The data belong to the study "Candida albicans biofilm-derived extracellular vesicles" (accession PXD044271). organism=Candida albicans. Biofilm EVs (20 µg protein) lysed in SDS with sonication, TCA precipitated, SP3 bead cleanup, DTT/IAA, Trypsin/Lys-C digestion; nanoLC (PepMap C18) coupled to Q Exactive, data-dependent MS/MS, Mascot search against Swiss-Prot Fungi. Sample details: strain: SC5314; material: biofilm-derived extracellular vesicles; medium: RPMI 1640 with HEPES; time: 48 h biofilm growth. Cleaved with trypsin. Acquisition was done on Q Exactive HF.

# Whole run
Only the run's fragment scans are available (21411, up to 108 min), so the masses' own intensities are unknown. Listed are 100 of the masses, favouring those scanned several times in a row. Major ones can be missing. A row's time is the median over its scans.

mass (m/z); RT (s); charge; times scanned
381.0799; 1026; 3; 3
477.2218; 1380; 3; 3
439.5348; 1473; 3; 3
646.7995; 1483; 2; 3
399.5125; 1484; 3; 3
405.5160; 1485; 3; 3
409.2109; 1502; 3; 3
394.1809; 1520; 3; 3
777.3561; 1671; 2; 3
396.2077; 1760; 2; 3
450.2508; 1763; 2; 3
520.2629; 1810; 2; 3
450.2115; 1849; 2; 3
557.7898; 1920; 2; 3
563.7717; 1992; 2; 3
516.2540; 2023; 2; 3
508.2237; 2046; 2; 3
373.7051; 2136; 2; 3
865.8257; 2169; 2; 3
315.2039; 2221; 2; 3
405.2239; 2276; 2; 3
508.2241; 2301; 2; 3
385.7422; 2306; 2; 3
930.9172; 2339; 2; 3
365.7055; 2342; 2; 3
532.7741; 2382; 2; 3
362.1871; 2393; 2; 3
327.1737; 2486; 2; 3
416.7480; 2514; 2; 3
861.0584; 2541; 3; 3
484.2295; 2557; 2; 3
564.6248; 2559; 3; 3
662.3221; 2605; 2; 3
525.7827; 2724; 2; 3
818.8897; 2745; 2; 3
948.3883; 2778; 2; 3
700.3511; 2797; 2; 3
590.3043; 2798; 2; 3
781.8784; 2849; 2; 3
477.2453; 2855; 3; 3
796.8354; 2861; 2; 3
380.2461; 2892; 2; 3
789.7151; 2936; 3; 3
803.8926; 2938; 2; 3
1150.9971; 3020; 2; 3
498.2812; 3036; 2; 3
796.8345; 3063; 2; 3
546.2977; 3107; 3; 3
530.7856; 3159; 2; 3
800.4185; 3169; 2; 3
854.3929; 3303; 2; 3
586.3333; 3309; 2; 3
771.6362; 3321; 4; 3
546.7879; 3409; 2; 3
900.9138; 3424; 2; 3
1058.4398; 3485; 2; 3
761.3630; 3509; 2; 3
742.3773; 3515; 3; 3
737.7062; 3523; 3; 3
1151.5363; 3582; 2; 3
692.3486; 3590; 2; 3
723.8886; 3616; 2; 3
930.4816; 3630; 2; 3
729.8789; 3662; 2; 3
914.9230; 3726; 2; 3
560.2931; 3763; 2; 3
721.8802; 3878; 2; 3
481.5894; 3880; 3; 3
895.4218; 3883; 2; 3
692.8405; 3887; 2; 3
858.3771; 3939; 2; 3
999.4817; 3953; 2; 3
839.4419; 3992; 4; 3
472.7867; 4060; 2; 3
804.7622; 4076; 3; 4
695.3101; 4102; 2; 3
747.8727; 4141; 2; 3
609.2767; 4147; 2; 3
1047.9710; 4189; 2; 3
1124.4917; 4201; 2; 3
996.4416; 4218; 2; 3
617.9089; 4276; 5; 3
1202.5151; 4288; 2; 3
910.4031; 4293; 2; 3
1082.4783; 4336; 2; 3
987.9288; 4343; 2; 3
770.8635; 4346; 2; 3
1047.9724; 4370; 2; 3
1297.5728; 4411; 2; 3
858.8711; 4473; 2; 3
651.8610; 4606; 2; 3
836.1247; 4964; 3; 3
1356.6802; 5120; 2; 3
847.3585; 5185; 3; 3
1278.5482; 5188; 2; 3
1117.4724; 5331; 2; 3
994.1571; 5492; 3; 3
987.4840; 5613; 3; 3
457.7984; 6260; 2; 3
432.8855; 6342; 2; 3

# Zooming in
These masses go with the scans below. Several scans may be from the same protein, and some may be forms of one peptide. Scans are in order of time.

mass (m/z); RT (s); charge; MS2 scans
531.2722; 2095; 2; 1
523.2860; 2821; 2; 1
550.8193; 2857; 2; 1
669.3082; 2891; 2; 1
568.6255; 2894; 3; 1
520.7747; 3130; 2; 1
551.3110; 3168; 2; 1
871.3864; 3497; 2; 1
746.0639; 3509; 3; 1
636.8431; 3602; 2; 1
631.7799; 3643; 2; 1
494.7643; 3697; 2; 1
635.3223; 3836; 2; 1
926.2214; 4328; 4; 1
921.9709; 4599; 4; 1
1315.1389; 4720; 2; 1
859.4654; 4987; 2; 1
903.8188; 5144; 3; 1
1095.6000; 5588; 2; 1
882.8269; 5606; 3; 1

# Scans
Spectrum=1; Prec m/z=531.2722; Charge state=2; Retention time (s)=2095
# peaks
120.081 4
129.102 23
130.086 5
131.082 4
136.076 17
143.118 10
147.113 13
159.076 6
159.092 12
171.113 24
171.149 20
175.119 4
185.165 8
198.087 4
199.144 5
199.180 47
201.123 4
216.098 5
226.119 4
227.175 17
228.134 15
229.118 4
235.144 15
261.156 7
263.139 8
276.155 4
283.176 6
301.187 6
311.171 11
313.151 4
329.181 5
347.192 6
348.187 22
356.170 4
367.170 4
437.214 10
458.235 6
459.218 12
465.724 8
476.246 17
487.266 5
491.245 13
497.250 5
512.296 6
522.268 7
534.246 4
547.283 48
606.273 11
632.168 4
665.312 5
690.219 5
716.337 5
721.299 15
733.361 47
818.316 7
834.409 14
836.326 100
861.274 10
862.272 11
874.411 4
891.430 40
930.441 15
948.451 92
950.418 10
Matched peaks:
- 147.113: y1 +K
- 261.156: y2 +N
- 348.187: y3 +S
- 476.246: y4 +Q
- 547.283: y5 +A
- 733.361: y6 +W
- 834.409: y7 +T
- 891.430: y8 +G
- 948.451: y9 +G
- 171.113: b2 +LG
- 228.134: b3 +G
- 329.181: b4 +T
- 129.102: y1-18
- 130.086: y1-17
- 458.235: y4-18
- 459.218: y4-17
- 716.337: y6-17
- 874.411: y8-17
- 437.214: y8-18^2
- 930.441: y9-18
- 465.724: y9-18^2
- 311.171: b4-18
- 497.250: b5-18
- 143.118: a2
- 301.187: a4
- 522.268: parent-18^2
- 131.082: int. GT-28
- 159.076: int. GT
- 198.087: int. QS-18
- 216.098: int. QS
- 159.092: immonium W
Ranking:
1) LGGTWAQSNK (99%)
Likely co-fragmented peptide: LLDDDGSAEK, charge 2, m/z 531.75; its peaks: b2 227.175, y2 276.155, y3 347.192, y5 491.245, y6 606.273, y7 721.299, y8 836.326

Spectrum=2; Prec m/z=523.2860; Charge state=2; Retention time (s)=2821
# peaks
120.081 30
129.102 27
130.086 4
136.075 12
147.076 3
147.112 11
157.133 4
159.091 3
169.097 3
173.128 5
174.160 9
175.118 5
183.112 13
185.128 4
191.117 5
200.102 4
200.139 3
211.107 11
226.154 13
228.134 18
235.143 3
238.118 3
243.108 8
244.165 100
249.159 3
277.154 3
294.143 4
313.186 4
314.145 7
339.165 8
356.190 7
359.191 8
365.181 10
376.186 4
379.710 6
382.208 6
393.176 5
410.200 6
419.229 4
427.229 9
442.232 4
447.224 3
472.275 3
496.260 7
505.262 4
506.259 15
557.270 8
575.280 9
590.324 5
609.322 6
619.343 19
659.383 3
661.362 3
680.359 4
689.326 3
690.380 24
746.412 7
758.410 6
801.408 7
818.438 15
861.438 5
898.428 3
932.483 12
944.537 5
Matched peaks:
- 147.112: y1 +K
- 244.165: y2 +P
- 359.191: y3 +D
- 506.259: y4 +F
- 619.343: y5 +L
- 690.380: y6 +A
- 818.438: y7 +Q
- 932.483: y8 +N
- 228.134: b2 +LN
- 356.190: b3 +Q
- 427.229: b4 +A
- 129.102: y1-18
- 130.086: y1-17
- 226.154: y2-18
- 801.408: y7-17
- 211.107: b2-17
- 339.165: b3-17
- 410.200: b4-17
- 200.139: a2
- 157.133: int. AL-28
- 185.128: int. AL
- 200.102: int. QA
- 243.108: int. NQ
- 313.186: int. QAL
- 314.145: int. NQA
- 376.186: int. LFD
- 447.224: int. ALFD
- 120.081: immonium F
Ranking:
1) LNQALFDPK (99%)

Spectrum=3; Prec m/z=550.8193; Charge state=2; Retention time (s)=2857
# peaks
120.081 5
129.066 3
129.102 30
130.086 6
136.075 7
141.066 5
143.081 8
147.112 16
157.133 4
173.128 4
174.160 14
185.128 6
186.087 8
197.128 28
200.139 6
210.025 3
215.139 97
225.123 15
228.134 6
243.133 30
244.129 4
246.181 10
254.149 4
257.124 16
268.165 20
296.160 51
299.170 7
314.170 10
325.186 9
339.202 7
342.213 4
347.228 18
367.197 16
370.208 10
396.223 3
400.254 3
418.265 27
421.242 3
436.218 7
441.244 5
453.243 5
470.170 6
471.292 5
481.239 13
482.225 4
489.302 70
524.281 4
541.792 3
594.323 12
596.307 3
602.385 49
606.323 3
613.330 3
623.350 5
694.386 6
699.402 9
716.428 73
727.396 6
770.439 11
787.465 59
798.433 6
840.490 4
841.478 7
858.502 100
Matched peaks:
- 147.112: y1 +K
- 246.181: y2 +V
- 347.228: y3 +T
- 418.265: y4 +A
- 489.302: y5 +A
- 602.385: y6 +I
- 716.428: y7 +N
- 787.465: y8 +A
- 858.502: y9 +A
- 243.133: b2 +EL
- 314.170: b3 +A
- 129.102: y1-18
- 130.086: y1-17
- 400.254: y4-18
- 471.292: y5-18
- 699.402: y7-17
- 770.439: y8-17
- 840.490: y9-18
- 841.478: y9-17
- 421.242: y9-17^2
- 225.123: b2-18
- 296.160: b3-18
- 367.197: b4-18
- 481.239: b5-18
- 482.225: b5-17
- 594.323: b6-18
- 215.139: a2
- 143.081: int. AA
- 157.133: int. LA-28
- 185.128: int. LA
- 186.087: int. AN
- 200.139: int. NI-28
- 228.134: int. NI
- 244.129: int. AAT
- 257.124: int. AAN
- 299.170: int. ANI
- 370.208: int. LAAN
Ranking:
1) ELAANIAATVK (99%)

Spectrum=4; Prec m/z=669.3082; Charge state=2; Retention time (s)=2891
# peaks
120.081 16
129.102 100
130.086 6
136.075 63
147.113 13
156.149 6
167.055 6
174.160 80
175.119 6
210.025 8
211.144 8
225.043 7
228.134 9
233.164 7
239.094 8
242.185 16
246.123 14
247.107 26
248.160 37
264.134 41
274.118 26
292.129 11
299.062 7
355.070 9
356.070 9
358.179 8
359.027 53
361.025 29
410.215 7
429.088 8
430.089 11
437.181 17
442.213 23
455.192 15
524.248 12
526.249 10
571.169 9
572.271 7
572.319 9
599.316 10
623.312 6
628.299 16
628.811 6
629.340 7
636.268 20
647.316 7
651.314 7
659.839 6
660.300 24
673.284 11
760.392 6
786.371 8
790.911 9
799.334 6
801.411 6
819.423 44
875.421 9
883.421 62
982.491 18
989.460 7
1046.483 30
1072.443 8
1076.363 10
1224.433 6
Matched peaks:
- 147.113: y1 +K
- 248.160: y2 +T
- 526.249: y4 +YD
- 673.284: y5 +M[Oxidation]
- 786.371: y6 +L
- 883.421: y7 +P
- 442.213: y7^2
- 1046.483: y8 +Y
- 292.129: b2 +QY
- 455.192: b3 +Y
- 129.102: y1-18
- 130.086: y1-17
- 819.423: y7-64
- 410.215: y7-64^2
- 982.491: y8-64
- 274.118: b2-18
- 437.181: b3-18
- 647.316: b5-18
- 1072.443: b8-18
- 264.134: a2
- 660.300: parent-18^2
- 358.179: int. PLM[Oxidation]
- 636.268: int. PLM[Oxidation]YD
- 136.075: immonium Y
Ranking:
1) QYYPLM[Oxidation]YDTK (99%)

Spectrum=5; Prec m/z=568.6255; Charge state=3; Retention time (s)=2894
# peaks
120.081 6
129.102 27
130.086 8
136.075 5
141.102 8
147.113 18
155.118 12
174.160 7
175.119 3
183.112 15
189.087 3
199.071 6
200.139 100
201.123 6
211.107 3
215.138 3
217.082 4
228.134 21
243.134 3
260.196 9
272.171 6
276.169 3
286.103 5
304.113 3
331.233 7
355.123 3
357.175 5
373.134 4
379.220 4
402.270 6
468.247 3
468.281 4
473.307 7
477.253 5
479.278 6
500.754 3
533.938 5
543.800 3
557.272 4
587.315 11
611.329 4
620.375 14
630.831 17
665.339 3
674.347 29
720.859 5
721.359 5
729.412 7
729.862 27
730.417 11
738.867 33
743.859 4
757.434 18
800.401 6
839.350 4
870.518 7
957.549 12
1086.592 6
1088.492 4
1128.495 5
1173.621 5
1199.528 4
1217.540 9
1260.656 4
Matched peaks:
- 147.113: y1 +K
- 260.196: y2 +I
- 331.233: y3 +A
- 402.270: y4 +A
- 473.307: y5 +A
- 620.375: y6 +F
- 757.434: y7 +H
- 379.220: y7^2
- 870.518: y8 +L
- 957.549: y9 +S
- 479.278: y9^2
- 1086.592: y10 +E
- 543.800: y10^2
- 1173.621: y11 +S
- 587.315: y11^2
- 1260.656: y12 +S
- 630.831: y12^2
- 674.347: y13^2 +S
- 738.867: y14^2 +E
- 228.134: b2 +NI
- 357.175: b3 +E
- 129.102: y1-18
- 130.086: y1-17
- 665.339: y13-18^2
- 729.862: y14-18^2
- 211.107: b2-17
- 200.139: a2
- 183.112: int. SL-18
- 189.087: int. ES-28
- 199.071: int. ES-18
- 201.123: int. SL
- 215.138: int. IE-28
- 217.082: int. ES
- 243.134: int. IE
- 286.103: int. ESS-18
- 304.113: int. ESS
- 120.081: immonium F
Ranking:
1) NIESSSESLHFAAAIK (99%)

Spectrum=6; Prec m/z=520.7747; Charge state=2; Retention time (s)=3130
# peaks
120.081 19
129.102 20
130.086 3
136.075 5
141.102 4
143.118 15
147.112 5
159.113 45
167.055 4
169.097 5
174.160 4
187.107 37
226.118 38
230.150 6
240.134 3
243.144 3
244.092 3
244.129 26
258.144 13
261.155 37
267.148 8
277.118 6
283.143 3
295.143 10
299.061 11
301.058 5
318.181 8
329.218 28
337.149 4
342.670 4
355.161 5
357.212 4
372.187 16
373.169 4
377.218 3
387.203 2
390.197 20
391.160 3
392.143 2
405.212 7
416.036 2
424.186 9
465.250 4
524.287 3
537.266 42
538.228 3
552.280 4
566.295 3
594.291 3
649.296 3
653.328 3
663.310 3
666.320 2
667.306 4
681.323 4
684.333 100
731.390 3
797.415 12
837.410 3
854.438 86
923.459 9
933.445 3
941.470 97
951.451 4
Matched peaks:
- 147.112: y1 +K
- 261.155: y2 +N
- 390.197: y3 +E
- 537.266: y4 +F
- 684.333: y5 +F
- 342.670: y5^2
- 797.415: y6 +I
- 854.438: y7 +G
- 941.470: y8 +S
- 187.107: b2 +VS
- 244.129: b3 +G
- 357.212: b4 +I
- 129.102: y1-18
- 130.086: y1-17
- 243.144: y2-18
- 372.187: y3-18
- 373.169: y3-17
- 666.320: y5-18
- 667.306: y5-17
- 837.410: y7-17
- 923.459: y8-18
- 169.097: b2-18
- 226.118: b3-18
- 159.113: a2
- 329.218: a4
- 240.134: int. SGI-18
- 244.092: int. EN
- 258.144: int. SGI
- 267.148: int. FF-28
- 277.118: int. FE
- 295.143: int. FF
- 318.181: int. GIF
- 391.160: int. FEN
- 405.212: int. SGIF
- 424.186: int. FFE
- 465.250: int. GIFF
- 538.228: int. FFEN
- 120.081: immonium F
Ranking:
1) VSGIFFENK (99%)

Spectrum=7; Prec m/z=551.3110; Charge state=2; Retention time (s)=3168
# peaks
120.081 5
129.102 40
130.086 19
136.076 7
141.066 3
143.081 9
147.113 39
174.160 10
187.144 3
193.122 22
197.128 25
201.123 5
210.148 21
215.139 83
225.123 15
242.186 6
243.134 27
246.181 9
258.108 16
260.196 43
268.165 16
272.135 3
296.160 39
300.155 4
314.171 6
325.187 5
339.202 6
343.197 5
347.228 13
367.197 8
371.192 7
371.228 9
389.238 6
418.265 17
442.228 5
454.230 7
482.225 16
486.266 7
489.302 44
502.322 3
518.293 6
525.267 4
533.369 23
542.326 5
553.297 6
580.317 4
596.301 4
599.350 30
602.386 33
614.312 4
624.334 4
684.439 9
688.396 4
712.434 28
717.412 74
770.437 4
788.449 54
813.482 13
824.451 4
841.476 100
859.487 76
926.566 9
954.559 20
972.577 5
Matched peaks:
- 147.113: y1 +K
- 246.181: y2 +V
- 347.228: y3 +T
- 418.265: y4 +A
- 489.302: y5 +A
- 602.386: y6 +I
- 717.412: y7 +D
- 788.449: y8 +A
- 859.487: y9 +A
- 972.577: y10 +L
- 243.134: b2 +EL
- 314.171: b3 +A
- 129.102: y1-18
- 130.086: y1-17
- 770.437: y8-18
- 841.476: y9-18
- 954.559: y10-18
- 225.123: b2-18
- 296.160: b3-18
- 367.197: b4-18
- 482.225: b5-18
- 215.139: a2
- 143.081: int. AA
- 201.123: int. TV
- 258.108: int. AAD
- 300.155: int. ADI
- 343.197: int. AATV
- 371.192: int. LAAD
Ranking:
1) ELAADIAATVK (99%)

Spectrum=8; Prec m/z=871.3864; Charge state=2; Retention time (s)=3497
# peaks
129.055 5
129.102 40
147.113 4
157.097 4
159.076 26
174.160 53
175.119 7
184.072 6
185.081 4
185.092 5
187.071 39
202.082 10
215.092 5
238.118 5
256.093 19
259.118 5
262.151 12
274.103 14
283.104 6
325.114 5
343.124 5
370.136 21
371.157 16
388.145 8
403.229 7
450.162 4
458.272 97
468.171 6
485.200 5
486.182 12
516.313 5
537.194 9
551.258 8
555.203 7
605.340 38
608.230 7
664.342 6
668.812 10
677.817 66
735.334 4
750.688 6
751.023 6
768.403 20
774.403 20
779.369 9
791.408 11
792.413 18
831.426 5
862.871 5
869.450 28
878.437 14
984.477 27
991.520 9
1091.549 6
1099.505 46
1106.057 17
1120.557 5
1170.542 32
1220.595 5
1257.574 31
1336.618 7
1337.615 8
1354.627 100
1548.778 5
Matched peaks:
- 175.119: y1 +R
- 262.151: y2 +S
- 458.272: y4 +PV
- 605.340: y5 +F
- 768.403: y6 +Y
- 869.450: y7 +T
- 984.477: y8 +D
- 1099.505: y9 +D
- 1170.542: y10 +A
- 1257.574: y11 +S
- 1354.627: y12 +P
- 677.817: y12^2
- 187.071: b2 +DA
- 274.103: b3 +S
- 388.145: b4 +N
- 485.200: b5 +P
- 1336.618: y12-18
- 668.812: y12-18^2
- 256.093: b3-18
- 370.136: b4-18
- 468.171: b5-17
- 555.203: b6-17
- 159.076: a2
- 862.871: parent-17^2
- 157.097: int. PS-28
- 184.072: int. SN-18
- 185.092: int. PS
- 202.082: int. SN
- 371.157: int. PSAD
- 486.182: int. PSADD
- 1337.615: y12-18 M+1
Ranking:
1) DASNPSADDTYFPVSR (99%)

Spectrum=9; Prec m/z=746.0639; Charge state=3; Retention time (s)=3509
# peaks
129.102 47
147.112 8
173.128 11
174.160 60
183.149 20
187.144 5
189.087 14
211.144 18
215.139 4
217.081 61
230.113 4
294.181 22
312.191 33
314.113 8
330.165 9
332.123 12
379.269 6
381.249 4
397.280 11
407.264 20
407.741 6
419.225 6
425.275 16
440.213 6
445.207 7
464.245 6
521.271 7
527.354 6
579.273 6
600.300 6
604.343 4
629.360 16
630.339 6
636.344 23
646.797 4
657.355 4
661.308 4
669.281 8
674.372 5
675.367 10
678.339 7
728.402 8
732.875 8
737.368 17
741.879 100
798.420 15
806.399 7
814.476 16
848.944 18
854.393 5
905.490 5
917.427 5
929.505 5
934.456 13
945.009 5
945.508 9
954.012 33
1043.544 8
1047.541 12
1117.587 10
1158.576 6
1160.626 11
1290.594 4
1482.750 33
Matched peaks:
- 147.112: y1 +K
- 419.225: y4 +GTN
- 629.360: y6 +PI
- 814.476: y8 +GK
- 407.741: y8^2
- 929.505: y9 +N[Deamidated]
- 1043.544: y10 +N
- 1158.576: y11 +D
- 1482.750: y15
- 741.879: y15^2
- 798.420: y16^2 +I
- 848.944: y17^2 +T
- 905.490: y18^2 +L
- 954.012: y19^2 +P
- 636.344: y19^3
- 217.081: b2 +SE
- 330.165: b3 +I
- 129.102: y1-18
- 732.875: y15-18^2
- 945.009: y19-18^2
- 945.508: y19-17^2
- 189.087: a2
- 183.149: int. IP-28
- 187.144: int. LT-28
- 211.144: int. IP
- 215.139: int. LT
- 294.181: int. PLT-18
- 312.191: int. PLT
- 425.275: int. IPLT
- 440.213: int. PAGVD
Ranking:
1) SEIPLTIPAGVDNN[Deamidated]GKPIGTNK (98%)

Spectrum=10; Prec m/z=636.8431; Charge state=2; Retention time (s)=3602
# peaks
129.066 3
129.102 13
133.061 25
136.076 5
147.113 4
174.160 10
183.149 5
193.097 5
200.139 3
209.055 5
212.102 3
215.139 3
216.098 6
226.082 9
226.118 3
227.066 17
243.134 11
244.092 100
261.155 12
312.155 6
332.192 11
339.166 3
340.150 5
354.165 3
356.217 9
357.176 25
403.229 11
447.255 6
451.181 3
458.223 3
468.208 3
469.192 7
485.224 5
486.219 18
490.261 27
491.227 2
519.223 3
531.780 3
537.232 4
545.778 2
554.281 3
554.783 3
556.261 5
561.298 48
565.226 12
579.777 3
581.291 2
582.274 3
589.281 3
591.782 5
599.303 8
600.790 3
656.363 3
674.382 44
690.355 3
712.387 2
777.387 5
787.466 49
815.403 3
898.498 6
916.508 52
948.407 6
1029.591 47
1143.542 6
Matched peaks:
- 147.113: y1 +K
- 261.155: y2 +N
- 332.192: y3 +A
- 403.229: y4 +A
- 490.261: y5 +S
- 561.298: y6 +A
- 674.382: y7 +L
- 787.466: y8 +L
- 916.508: y9 +E
- 1029.591: y10 +L
- 244.092: b2 +DQ
- 357.176: b3 +L
- 486.219: b4 +E
- 599.303: b5 +L
- 712.387: b6 +L
- 129.102: y1-18
- 898.498: y9-18
- 226.082: b2-18
- 227.066: b2-17
- 339.166: b3-18
- 340.150: b3-17
- 468.208: b4-18
- 469.192: b4-17
- 581.291: b5-18
- 582.274: b5-17
- 216.098: a2
- 458.223: a4
- 215.139: int. LE-28
- 243.134: int. LE
- 356.217: int. LEL
Ranking:
1) DQLELLASAANK (99%)

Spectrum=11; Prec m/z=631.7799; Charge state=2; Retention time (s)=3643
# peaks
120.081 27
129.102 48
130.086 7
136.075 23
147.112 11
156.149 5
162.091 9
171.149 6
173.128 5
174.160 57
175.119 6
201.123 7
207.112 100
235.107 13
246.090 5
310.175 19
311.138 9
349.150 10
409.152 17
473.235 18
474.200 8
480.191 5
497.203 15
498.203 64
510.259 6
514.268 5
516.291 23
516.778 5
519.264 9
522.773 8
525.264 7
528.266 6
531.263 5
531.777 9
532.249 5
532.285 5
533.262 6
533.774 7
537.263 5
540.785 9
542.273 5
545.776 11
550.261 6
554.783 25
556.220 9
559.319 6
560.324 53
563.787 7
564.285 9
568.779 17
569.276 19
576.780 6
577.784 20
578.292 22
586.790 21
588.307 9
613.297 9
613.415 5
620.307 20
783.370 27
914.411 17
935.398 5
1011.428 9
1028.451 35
Matched peaks:
- 147.112: y1 +K
- 310.175: y2 +Y
- 473.235: y3 +Y
- 620.307: y4 +F
- 783.370: y5 +Y
- 914.411: y6 +M
- 1028.451: y7 +N
- 235.107: b2 +SF
- 349.150: b3 +N
- 480.191: b4 +M
- 129.102: y1-18
- 130.086: y1-17
- 1011.428: y7-17
- 207.112: a2
- 409.152: int. NMY
- 474.200: int. YFY
- 556.220: int. FNMY
- 120.081: immonium F
- 136.075: immonium Y
Ranking:
1) SFNMYFYYK (99%)

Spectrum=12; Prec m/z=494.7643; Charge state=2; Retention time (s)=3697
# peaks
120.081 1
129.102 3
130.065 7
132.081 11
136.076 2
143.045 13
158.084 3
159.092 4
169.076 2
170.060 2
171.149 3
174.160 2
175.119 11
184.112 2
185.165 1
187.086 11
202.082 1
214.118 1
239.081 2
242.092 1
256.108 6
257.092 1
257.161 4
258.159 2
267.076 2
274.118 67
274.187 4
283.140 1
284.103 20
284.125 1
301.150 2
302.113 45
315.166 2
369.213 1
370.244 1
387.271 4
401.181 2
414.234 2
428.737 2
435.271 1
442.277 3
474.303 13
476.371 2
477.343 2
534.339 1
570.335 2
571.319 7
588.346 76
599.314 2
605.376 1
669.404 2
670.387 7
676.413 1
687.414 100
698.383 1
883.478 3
Matched peaks:
- 175.119: y1 +R
- 274.187: y2 +V
- 387.271: y3 +L
- 474.303: y4 +S
- 588.346: y5 +N
- 687.414: y6 +V
- 302.113: b2 +DW
- 401.181: b3 +V
- 257.161: y2-17
- 370.244: y3-17
- 570.335: y5-18
- 571.319: y5-17
- 669.404: y6-18
- 670.387: y6-17
- 428.737: y7-17^2
- 284.103: b2-18
- 274.118: a2
- 202.082: int. NS
- 214.118: int. VN
- 283.140: int. VNS-18
- 301.150: int. VNS
- 315.166: int. NSL
- 414.234: int. VNSL
- 159.092: immonium W
Ranking:
1) DWVNSLVR (99%)

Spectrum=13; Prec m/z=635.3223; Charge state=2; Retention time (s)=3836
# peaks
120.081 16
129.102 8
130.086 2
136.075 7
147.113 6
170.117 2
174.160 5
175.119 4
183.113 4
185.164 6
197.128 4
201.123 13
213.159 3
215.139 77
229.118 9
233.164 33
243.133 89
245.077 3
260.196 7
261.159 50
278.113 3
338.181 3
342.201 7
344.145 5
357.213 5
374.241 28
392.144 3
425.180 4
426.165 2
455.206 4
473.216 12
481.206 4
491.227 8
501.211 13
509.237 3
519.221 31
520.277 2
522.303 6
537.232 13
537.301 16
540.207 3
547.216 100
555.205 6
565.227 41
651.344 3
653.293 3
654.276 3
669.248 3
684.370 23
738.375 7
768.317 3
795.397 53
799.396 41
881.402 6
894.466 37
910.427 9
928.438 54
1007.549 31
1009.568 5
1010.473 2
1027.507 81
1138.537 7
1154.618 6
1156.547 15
Matched peaks:
- 147.113: y1 +K
- 260.196: y2 +L
- 374.241: y3 +N
- 537.301: y4 +Y
- 684.370: y5 +F
- 799.396: y6 +D
- 928.438: y7 +E
- 1027.507: y8 +V
- 1156.547: y9 +E
- 243.133: b2 +LE
- 342.201: b3 +V
- 129.102: y1-18
- 130.086: y1-17
- 357.213: y3-17
- 520.277: y4-17
- 910.427: y7-18
- 1010.473: y8-17
- 1138.537: y9-18
- 215.139: a2
- 201.123: int. EV-28
- 229.118: int. EV
- 245.077: int. ED
- 278.113: int. YN
- 344.145: int. VED
- 392.144: int. EDF
- 425.180: int. FYN
- 426.165: int. DFY
- 540.207: int. DFYN
- 555.205: int. EDFY
- 120.081: immonium F
- 136.075: immonium Y
Ranking:
1) LEVEDFYNLK (99%)
Likely co-fragmented peptide: IFLVGSEALYR, charge 2, m/z 634.36; its peaks: y1 175.119, b2 261.159, y2 338.181, y4 522.303, y5 651.344, y6 738.375, y7 795.397, y8 894.466, y9 1007.549, y10 1154.618

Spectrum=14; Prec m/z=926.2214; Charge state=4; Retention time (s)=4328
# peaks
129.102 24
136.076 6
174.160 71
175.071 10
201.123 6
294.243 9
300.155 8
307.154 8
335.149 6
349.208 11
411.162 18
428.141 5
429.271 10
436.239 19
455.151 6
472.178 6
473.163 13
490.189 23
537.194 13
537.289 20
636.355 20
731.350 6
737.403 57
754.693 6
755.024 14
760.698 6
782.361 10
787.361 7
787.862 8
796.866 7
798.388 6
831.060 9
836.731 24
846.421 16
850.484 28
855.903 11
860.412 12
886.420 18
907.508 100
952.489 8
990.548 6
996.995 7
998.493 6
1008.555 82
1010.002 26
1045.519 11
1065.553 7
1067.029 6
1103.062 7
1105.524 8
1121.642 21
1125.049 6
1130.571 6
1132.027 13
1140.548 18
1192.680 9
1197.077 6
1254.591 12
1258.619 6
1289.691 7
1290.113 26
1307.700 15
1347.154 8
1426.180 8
Matched peaks:
- 349.208: y3 +TTK
- 436.239: y4 +S
- 537.289: y5 +T
- 636.355: y6 +V
- 737.403: y7 +T
- 850.484: y8 +I
- 907.508: y9 +G
- 1008.555: y10 +T
- 1121.642: y11 +L
- 1192.680: y12 +A
- 1307.700: y13 +D
- 175.071: b2 +SS
- 490.189: b5 +SNN
- 1130.571: b11
- 1140.548: b22^2
- 760.698: b22^3
- 1197.077: b23^2 +L
- 798.388: b23^3
- 1254.591: b24^2 +D
- 836.731: b24^3
- 1290.113: b25^2 +A
- 860.412: b25^3
- 129.102: y1-18
- 990.548: y10-18
- 1289.691: y13-18
- 472.178: b5-18
- 473.163: b5-17
- 782.361: b8-17
- 1132.027: b22-17^2
- 201.123: int. SL
- 300.155: int. ALD
Ranking:
1) SSSNNPIVFALPHHM[Oxidation]DSLTGSALDALTGITVTSTTK isolated at M+2 (85%)

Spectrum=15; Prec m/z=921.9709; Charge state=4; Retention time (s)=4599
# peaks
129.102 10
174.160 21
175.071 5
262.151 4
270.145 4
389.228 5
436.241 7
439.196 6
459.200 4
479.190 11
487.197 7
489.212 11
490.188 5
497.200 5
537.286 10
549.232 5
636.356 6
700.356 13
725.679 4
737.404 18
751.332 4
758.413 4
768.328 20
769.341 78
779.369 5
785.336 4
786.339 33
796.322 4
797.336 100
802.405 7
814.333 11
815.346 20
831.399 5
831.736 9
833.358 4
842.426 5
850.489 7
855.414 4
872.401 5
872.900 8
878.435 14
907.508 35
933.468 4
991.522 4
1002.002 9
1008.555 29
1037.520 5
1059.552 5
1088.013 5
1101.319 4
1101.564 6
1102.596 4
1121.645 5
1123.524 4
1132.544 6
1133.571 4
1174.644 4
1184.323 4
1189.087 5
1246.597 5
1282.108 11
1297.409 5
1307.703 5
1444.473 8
Matched peaks:
- 436.241: y4
- 537.286: y5 +T
- 636.356: y6 +V
- 737.404: y7 +T
- 850.489: y8 +I
- 907.508: y9 +G
- 1008.555: y10 +T
- 1121.645: y11 +L
- 1307.703: y13 +DA
- 175.071: b2 +SS
- 490.188: b5 +SNN
- 1132.544: b22^2
- 1189.087: b23^2 +L
- 1246.597: b24^2 +D
- 831.399: b24^3
- 1282.108: b25^2 +A
- 129.102: y1-18
- 991.522: y10-17
- 1088.013: b21-18^2
- 831.736: b24^3 M+1
Ranking:
1) SSSNNPIVFALPHHMDSLTGSALDALTGITVTSTTK isolated at M+1 (90%)

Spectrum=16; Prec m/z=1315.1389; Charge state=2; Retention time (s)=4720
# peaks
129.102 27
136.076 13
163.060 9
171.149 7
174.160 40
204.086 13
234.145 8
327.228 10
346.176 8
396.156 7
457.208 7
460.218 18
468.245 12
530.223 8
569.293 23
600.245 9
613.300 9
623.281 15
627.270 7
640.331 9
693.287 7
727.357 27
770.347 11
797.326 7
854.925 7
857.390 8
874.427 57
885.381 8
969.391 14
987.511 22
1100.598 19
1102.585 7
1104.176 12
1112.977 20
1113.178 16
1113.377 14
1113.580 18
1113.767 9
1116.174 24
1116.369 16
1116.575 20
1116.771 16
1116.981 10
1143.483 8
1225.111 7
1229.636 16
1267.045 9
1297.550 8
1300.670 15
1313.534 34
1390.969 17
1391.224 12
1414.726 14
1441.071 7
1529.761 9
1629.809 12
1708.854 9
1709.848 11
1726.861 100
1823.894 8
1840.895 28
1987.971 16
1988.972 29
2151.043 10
Matched peaks:
- 234.145: y2 +SK
- 468.245: y4 +SF
- 569.293: y5 +T
- 640.331: y6 +A
- 727.357: y7 +S
- 874.427: y8 +F
- 987.511: y9 +I
- 1100.598: y10 +L
- 1229.636: y11 +E
- 1300.670: y12 +A
- 1414.726: y13 +N
- 1629.809: y15 +TN
- 1726.861: y16 +P
- 1840.895: y17 +N
- 1987.971: y18 +F
- 2151.043: y19 +Y
- 1708.854: y16-18
- 1709.848: y16-17
- 854.925: y16-18^2
- 1823.894: y17-17
- 460.218: b5-18
- 623.281: b6-18
- 770.347: b7-18
- 885.381: b8-17
- 129.102: a2
- 627.270: int. PTNNAE
- 136.076: immonium Y
- 1988.972: y18 M+1
Ranking:
1) GVASYYFNPTNNAELIFSATSFSK isolated at M+1 (99%)

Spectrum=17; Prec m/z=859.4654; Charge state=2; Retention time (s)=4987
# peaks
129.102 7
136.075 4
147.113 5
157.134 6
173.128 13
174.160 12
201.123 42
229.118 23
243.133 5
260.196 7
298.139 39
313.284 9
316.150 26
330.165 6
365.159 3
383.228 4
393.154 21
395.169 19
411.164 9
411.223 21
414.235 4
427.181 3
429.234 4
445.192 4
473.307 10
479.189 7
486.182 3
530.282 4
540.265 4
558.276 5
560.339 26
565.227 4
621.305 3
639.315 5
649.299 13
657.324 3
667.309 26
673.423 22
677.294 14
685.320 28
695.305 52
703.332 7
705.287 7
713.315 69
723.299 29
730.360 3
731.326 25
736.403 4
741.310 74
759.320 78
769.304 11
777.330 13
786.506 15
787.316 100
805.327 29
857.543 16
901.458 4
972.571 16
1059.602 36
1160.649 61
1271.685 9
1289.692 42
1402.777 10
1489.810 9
Matched peaks:
- 147.113: y1 +K
- 260.196: y2 +L
- 473.307: y4 +NV
- 560.339: y5 +S
- 673.423: y6 +L
- 786.506: y7 +L
- 857.543: y8 +A
- 972.571: y9 +D
- 1059.602: y10 +S
- 1160.649: y11 +T
- 1289.692: y12 +E
- 1402.777: y13 +L
- 1489.810: y14 +S
- 229.118: b2 +DL
- 316.150: b3 +S
- 429.234: b4 +L
- 558.276: b5 +E
- 129.102: y1-18
- 1271.685: y12-18
- 736.403: y14-18^2
- 298.139: b3-18
- 411.223: b4-18
- 540.265: b5-18
- 201.123: a2
- 530.282: a5
- 330.165: int. SLE
- 414.235: int. LSNV
Ranking:
1) DLSLETSDALLSNVLK (99%)

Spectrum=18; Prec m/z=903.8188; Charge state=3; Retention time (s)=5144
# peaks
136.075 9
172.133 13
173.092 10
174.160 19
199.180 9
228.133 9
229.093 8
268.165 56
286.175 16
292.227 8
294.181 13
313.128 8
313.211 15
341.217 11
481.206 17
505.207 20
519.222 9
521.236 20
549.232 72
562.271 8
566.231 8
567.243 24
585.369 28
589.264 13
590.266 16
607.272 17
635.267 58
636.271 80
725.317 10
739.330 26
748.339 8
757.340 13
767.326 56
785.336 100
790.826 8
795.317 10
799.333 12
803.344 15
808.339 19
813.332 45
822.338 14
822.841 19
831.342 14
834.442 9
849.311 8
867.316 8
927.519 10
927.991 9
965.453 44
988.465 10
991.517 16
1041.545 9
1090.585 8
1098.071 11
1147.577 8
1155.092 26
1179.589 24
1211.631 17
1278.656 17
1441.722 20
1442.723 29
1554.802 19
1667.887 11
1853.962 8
Matched peaks:
- 294.181: y2 +FK
- 965.453: y8
- 1179.589: y10 +TL
- 1278.656: y11 +V
- 1441.722: y12 +Y
- 1554.802: y13 +I
- 1667.887: y14 +L
- 834.442: y14^2
- 1853.962: y15 +W
- 991.517: y16^2 +Q
- 1098.071: y18^2 +NV
- 1155.092: y19^2 +N
- 1211.631: y20^2 +L
- 173.092: b2 +AT
- 286.175: b3 +L
- 607.272: y5-18
- 268.165: b3-18
- 1090.585: b19-18^2
- 341.217: int. LLN
- 136.075: immonium Y
- 1442.723: y12 M+1
Ranking:
1) ATLLNNVQWLIYVTLPDKDTDFK isolated at M+2 (99%)

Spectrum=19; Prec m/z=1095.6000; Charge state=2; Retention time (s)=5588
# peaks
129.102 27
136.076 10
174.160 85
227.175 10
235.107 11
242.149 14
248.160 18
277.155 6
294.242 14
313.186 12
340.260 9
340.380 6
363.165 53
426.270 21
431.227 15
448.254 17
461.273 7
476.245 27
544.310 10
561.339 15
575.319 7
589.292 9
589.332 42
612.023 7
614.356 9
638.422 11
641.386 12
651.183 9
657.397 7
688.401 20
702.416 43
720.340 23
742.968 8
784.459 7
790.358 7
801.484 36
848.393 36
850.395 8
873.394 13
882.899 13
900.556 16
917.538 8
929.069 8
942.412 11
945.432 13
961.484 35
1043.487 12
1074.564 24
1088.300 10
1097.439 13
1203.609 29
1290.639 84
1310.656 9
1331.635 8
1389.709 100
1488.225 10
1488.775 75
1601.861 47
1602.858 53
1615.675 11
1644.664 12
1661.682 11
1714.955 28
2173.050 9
Matched peaks:
- 248.160: y2 +TK
- 720.340: y6
- 848.393: y7 +Q
- 961.484: y8 +I
- 1074.564: y9 +I
- 1203.609: y10 +E
- 1290.639: y11 +S
- 1389.709: y12 +V
- 1488.775: y13 +V
- 1601.861: y14 +L
- 235.107: b2 +YA
- 363.165: b3 +Q
- 476.245: b4 +I
- 589.332: b5 +L
- 702.416: b6 +L
- 801.484: b7 +V
- 900.556: b8 +V
- 129.102: y1-18
- 784.459: b7-17
- 448.254: a4
- 561.339: a5
- 227.175: int. IL
- 242.149: int. QI
- 313.186: int. AQI
- 340.260: int. ILL
- 426.270: int. AQIL
- 136.076: immonium Y
- 1602.858: y14 M+1
Ranking:
1) YAQILLVVSEIIQDEEVTK (99%)

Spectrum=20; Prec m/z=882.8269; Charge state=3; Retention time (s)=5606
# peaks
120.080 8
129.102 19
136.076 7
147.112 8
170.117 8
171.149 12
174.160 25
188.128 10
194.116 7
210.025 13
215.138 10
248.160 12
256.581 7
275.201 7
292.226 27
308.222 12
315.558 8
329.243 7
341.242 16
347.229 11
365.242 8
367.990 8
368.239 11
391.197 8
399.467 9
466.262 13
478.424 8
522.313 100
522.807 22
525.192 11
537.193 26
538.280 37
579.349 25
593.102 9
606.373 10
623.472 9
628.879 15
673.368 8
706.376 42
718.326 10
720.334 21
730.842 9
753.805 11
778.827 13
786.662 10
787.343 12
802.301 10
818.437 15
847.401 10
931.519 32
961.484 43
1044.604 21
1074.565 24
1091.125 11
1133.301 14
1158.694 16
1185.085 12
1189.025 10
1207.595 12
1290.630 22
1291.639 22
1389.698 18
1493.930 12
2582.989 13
Matched peaks:
- 147.112: y1 +K
- 248.160: y2 +T
- 347.229: y3 +V
- 720.334: y6 +DEE
- 961.484: y8 +IQ
- 1074.565: y9 +I
- 1290.630: y11 +SE
- 1389.698: y12 +V
- 818.437: b7
- 931.519: b8 +I
- 466.262: b8^2
- 1044.604: b9 +L
- 522.807: b9^2
- 579.349: b10^2 +L
- 628.879: b11^2 +V
- 129.102: y1-18
- 136.076: immonium Y
- 1291.639: y11 M+1
Ranking:
1) VLDKYAQILLVVSEIIQDEEVTK isolated at M+1 (99%)

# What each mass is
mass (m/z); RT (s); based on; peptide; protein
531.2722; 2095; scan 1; LGGTWAQSNK; ENG1
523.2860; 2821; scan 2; LNQALFDPK; ENG1
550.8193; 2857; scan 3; ELAANIAATVK; ENG1
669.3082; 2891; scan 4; QYYPLM[Oxidation]YDTK; ENG1
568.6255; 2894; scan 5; NIESSSESLHFAAAIK; ENG1
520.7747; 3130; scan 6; VSGIFFENK; ENG1
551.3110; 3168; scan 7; ELAADIAATVK; ENG1 (or a close relative)
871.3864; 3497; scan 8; DASNPSADDTYFPVSR; ENG1
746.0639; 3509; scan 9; SEIPLTIPAGVDNN[Deamidated]GKPIGTNK; ENG1
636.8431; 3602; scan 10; DQLELLASAANK; ENG1
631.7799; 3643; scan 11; SFNMYFYYK; ENG1
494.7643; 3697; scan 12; DWVNSLVR; ENG1
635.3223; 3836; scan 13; LEVEDFYNLK; ENG1
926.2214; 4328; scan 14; SSSNNPIVFALPHHM[Oxidation]DSLTGSALDALTGITVTSTTK isolated at M+2; ENG1
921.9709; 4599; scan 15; SSSNNPIVFALPHHMDSLTGSALDALTGITVTSTTK isolated at M+1; ENG1
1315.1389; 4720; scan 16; GVASYYFNPTNNAELIFSATSFSK isolated at M+1; ENG1
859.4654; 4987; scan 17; DLSLETSDALLSNVLK; ENG1
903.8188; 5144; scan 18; ATLLNNVQWLIYVTLPDKDTDFK isolated at M+2; ENG1
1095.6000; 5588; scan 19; YAQILLVVSEIIQDEEVTK; ENG1
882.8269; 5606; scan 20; VLDKYAQILLVVSEIIQDEEVTK isolated at M+1; ENG1

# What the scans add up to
- Scans 1, 2, 3, 4, 5, 6, 7, 8, 9, 10, 11, 12, 13, 14, 15, 16, 17, 18, 19 and 20: 19 peptides of Glucan endo-1,3-beta-D-glucosidase 1 (ENG1, Q5AIR7). These scans cover residues 444-465, 517-540, 601-616, 619-651, 711-746, 785-807, 818-840, 858-867, 914-947, 967-982, 1007-1015, 1030-1038 and 1101-1109 of its 1145 residues. 1 of the peptides could also come from a close relative.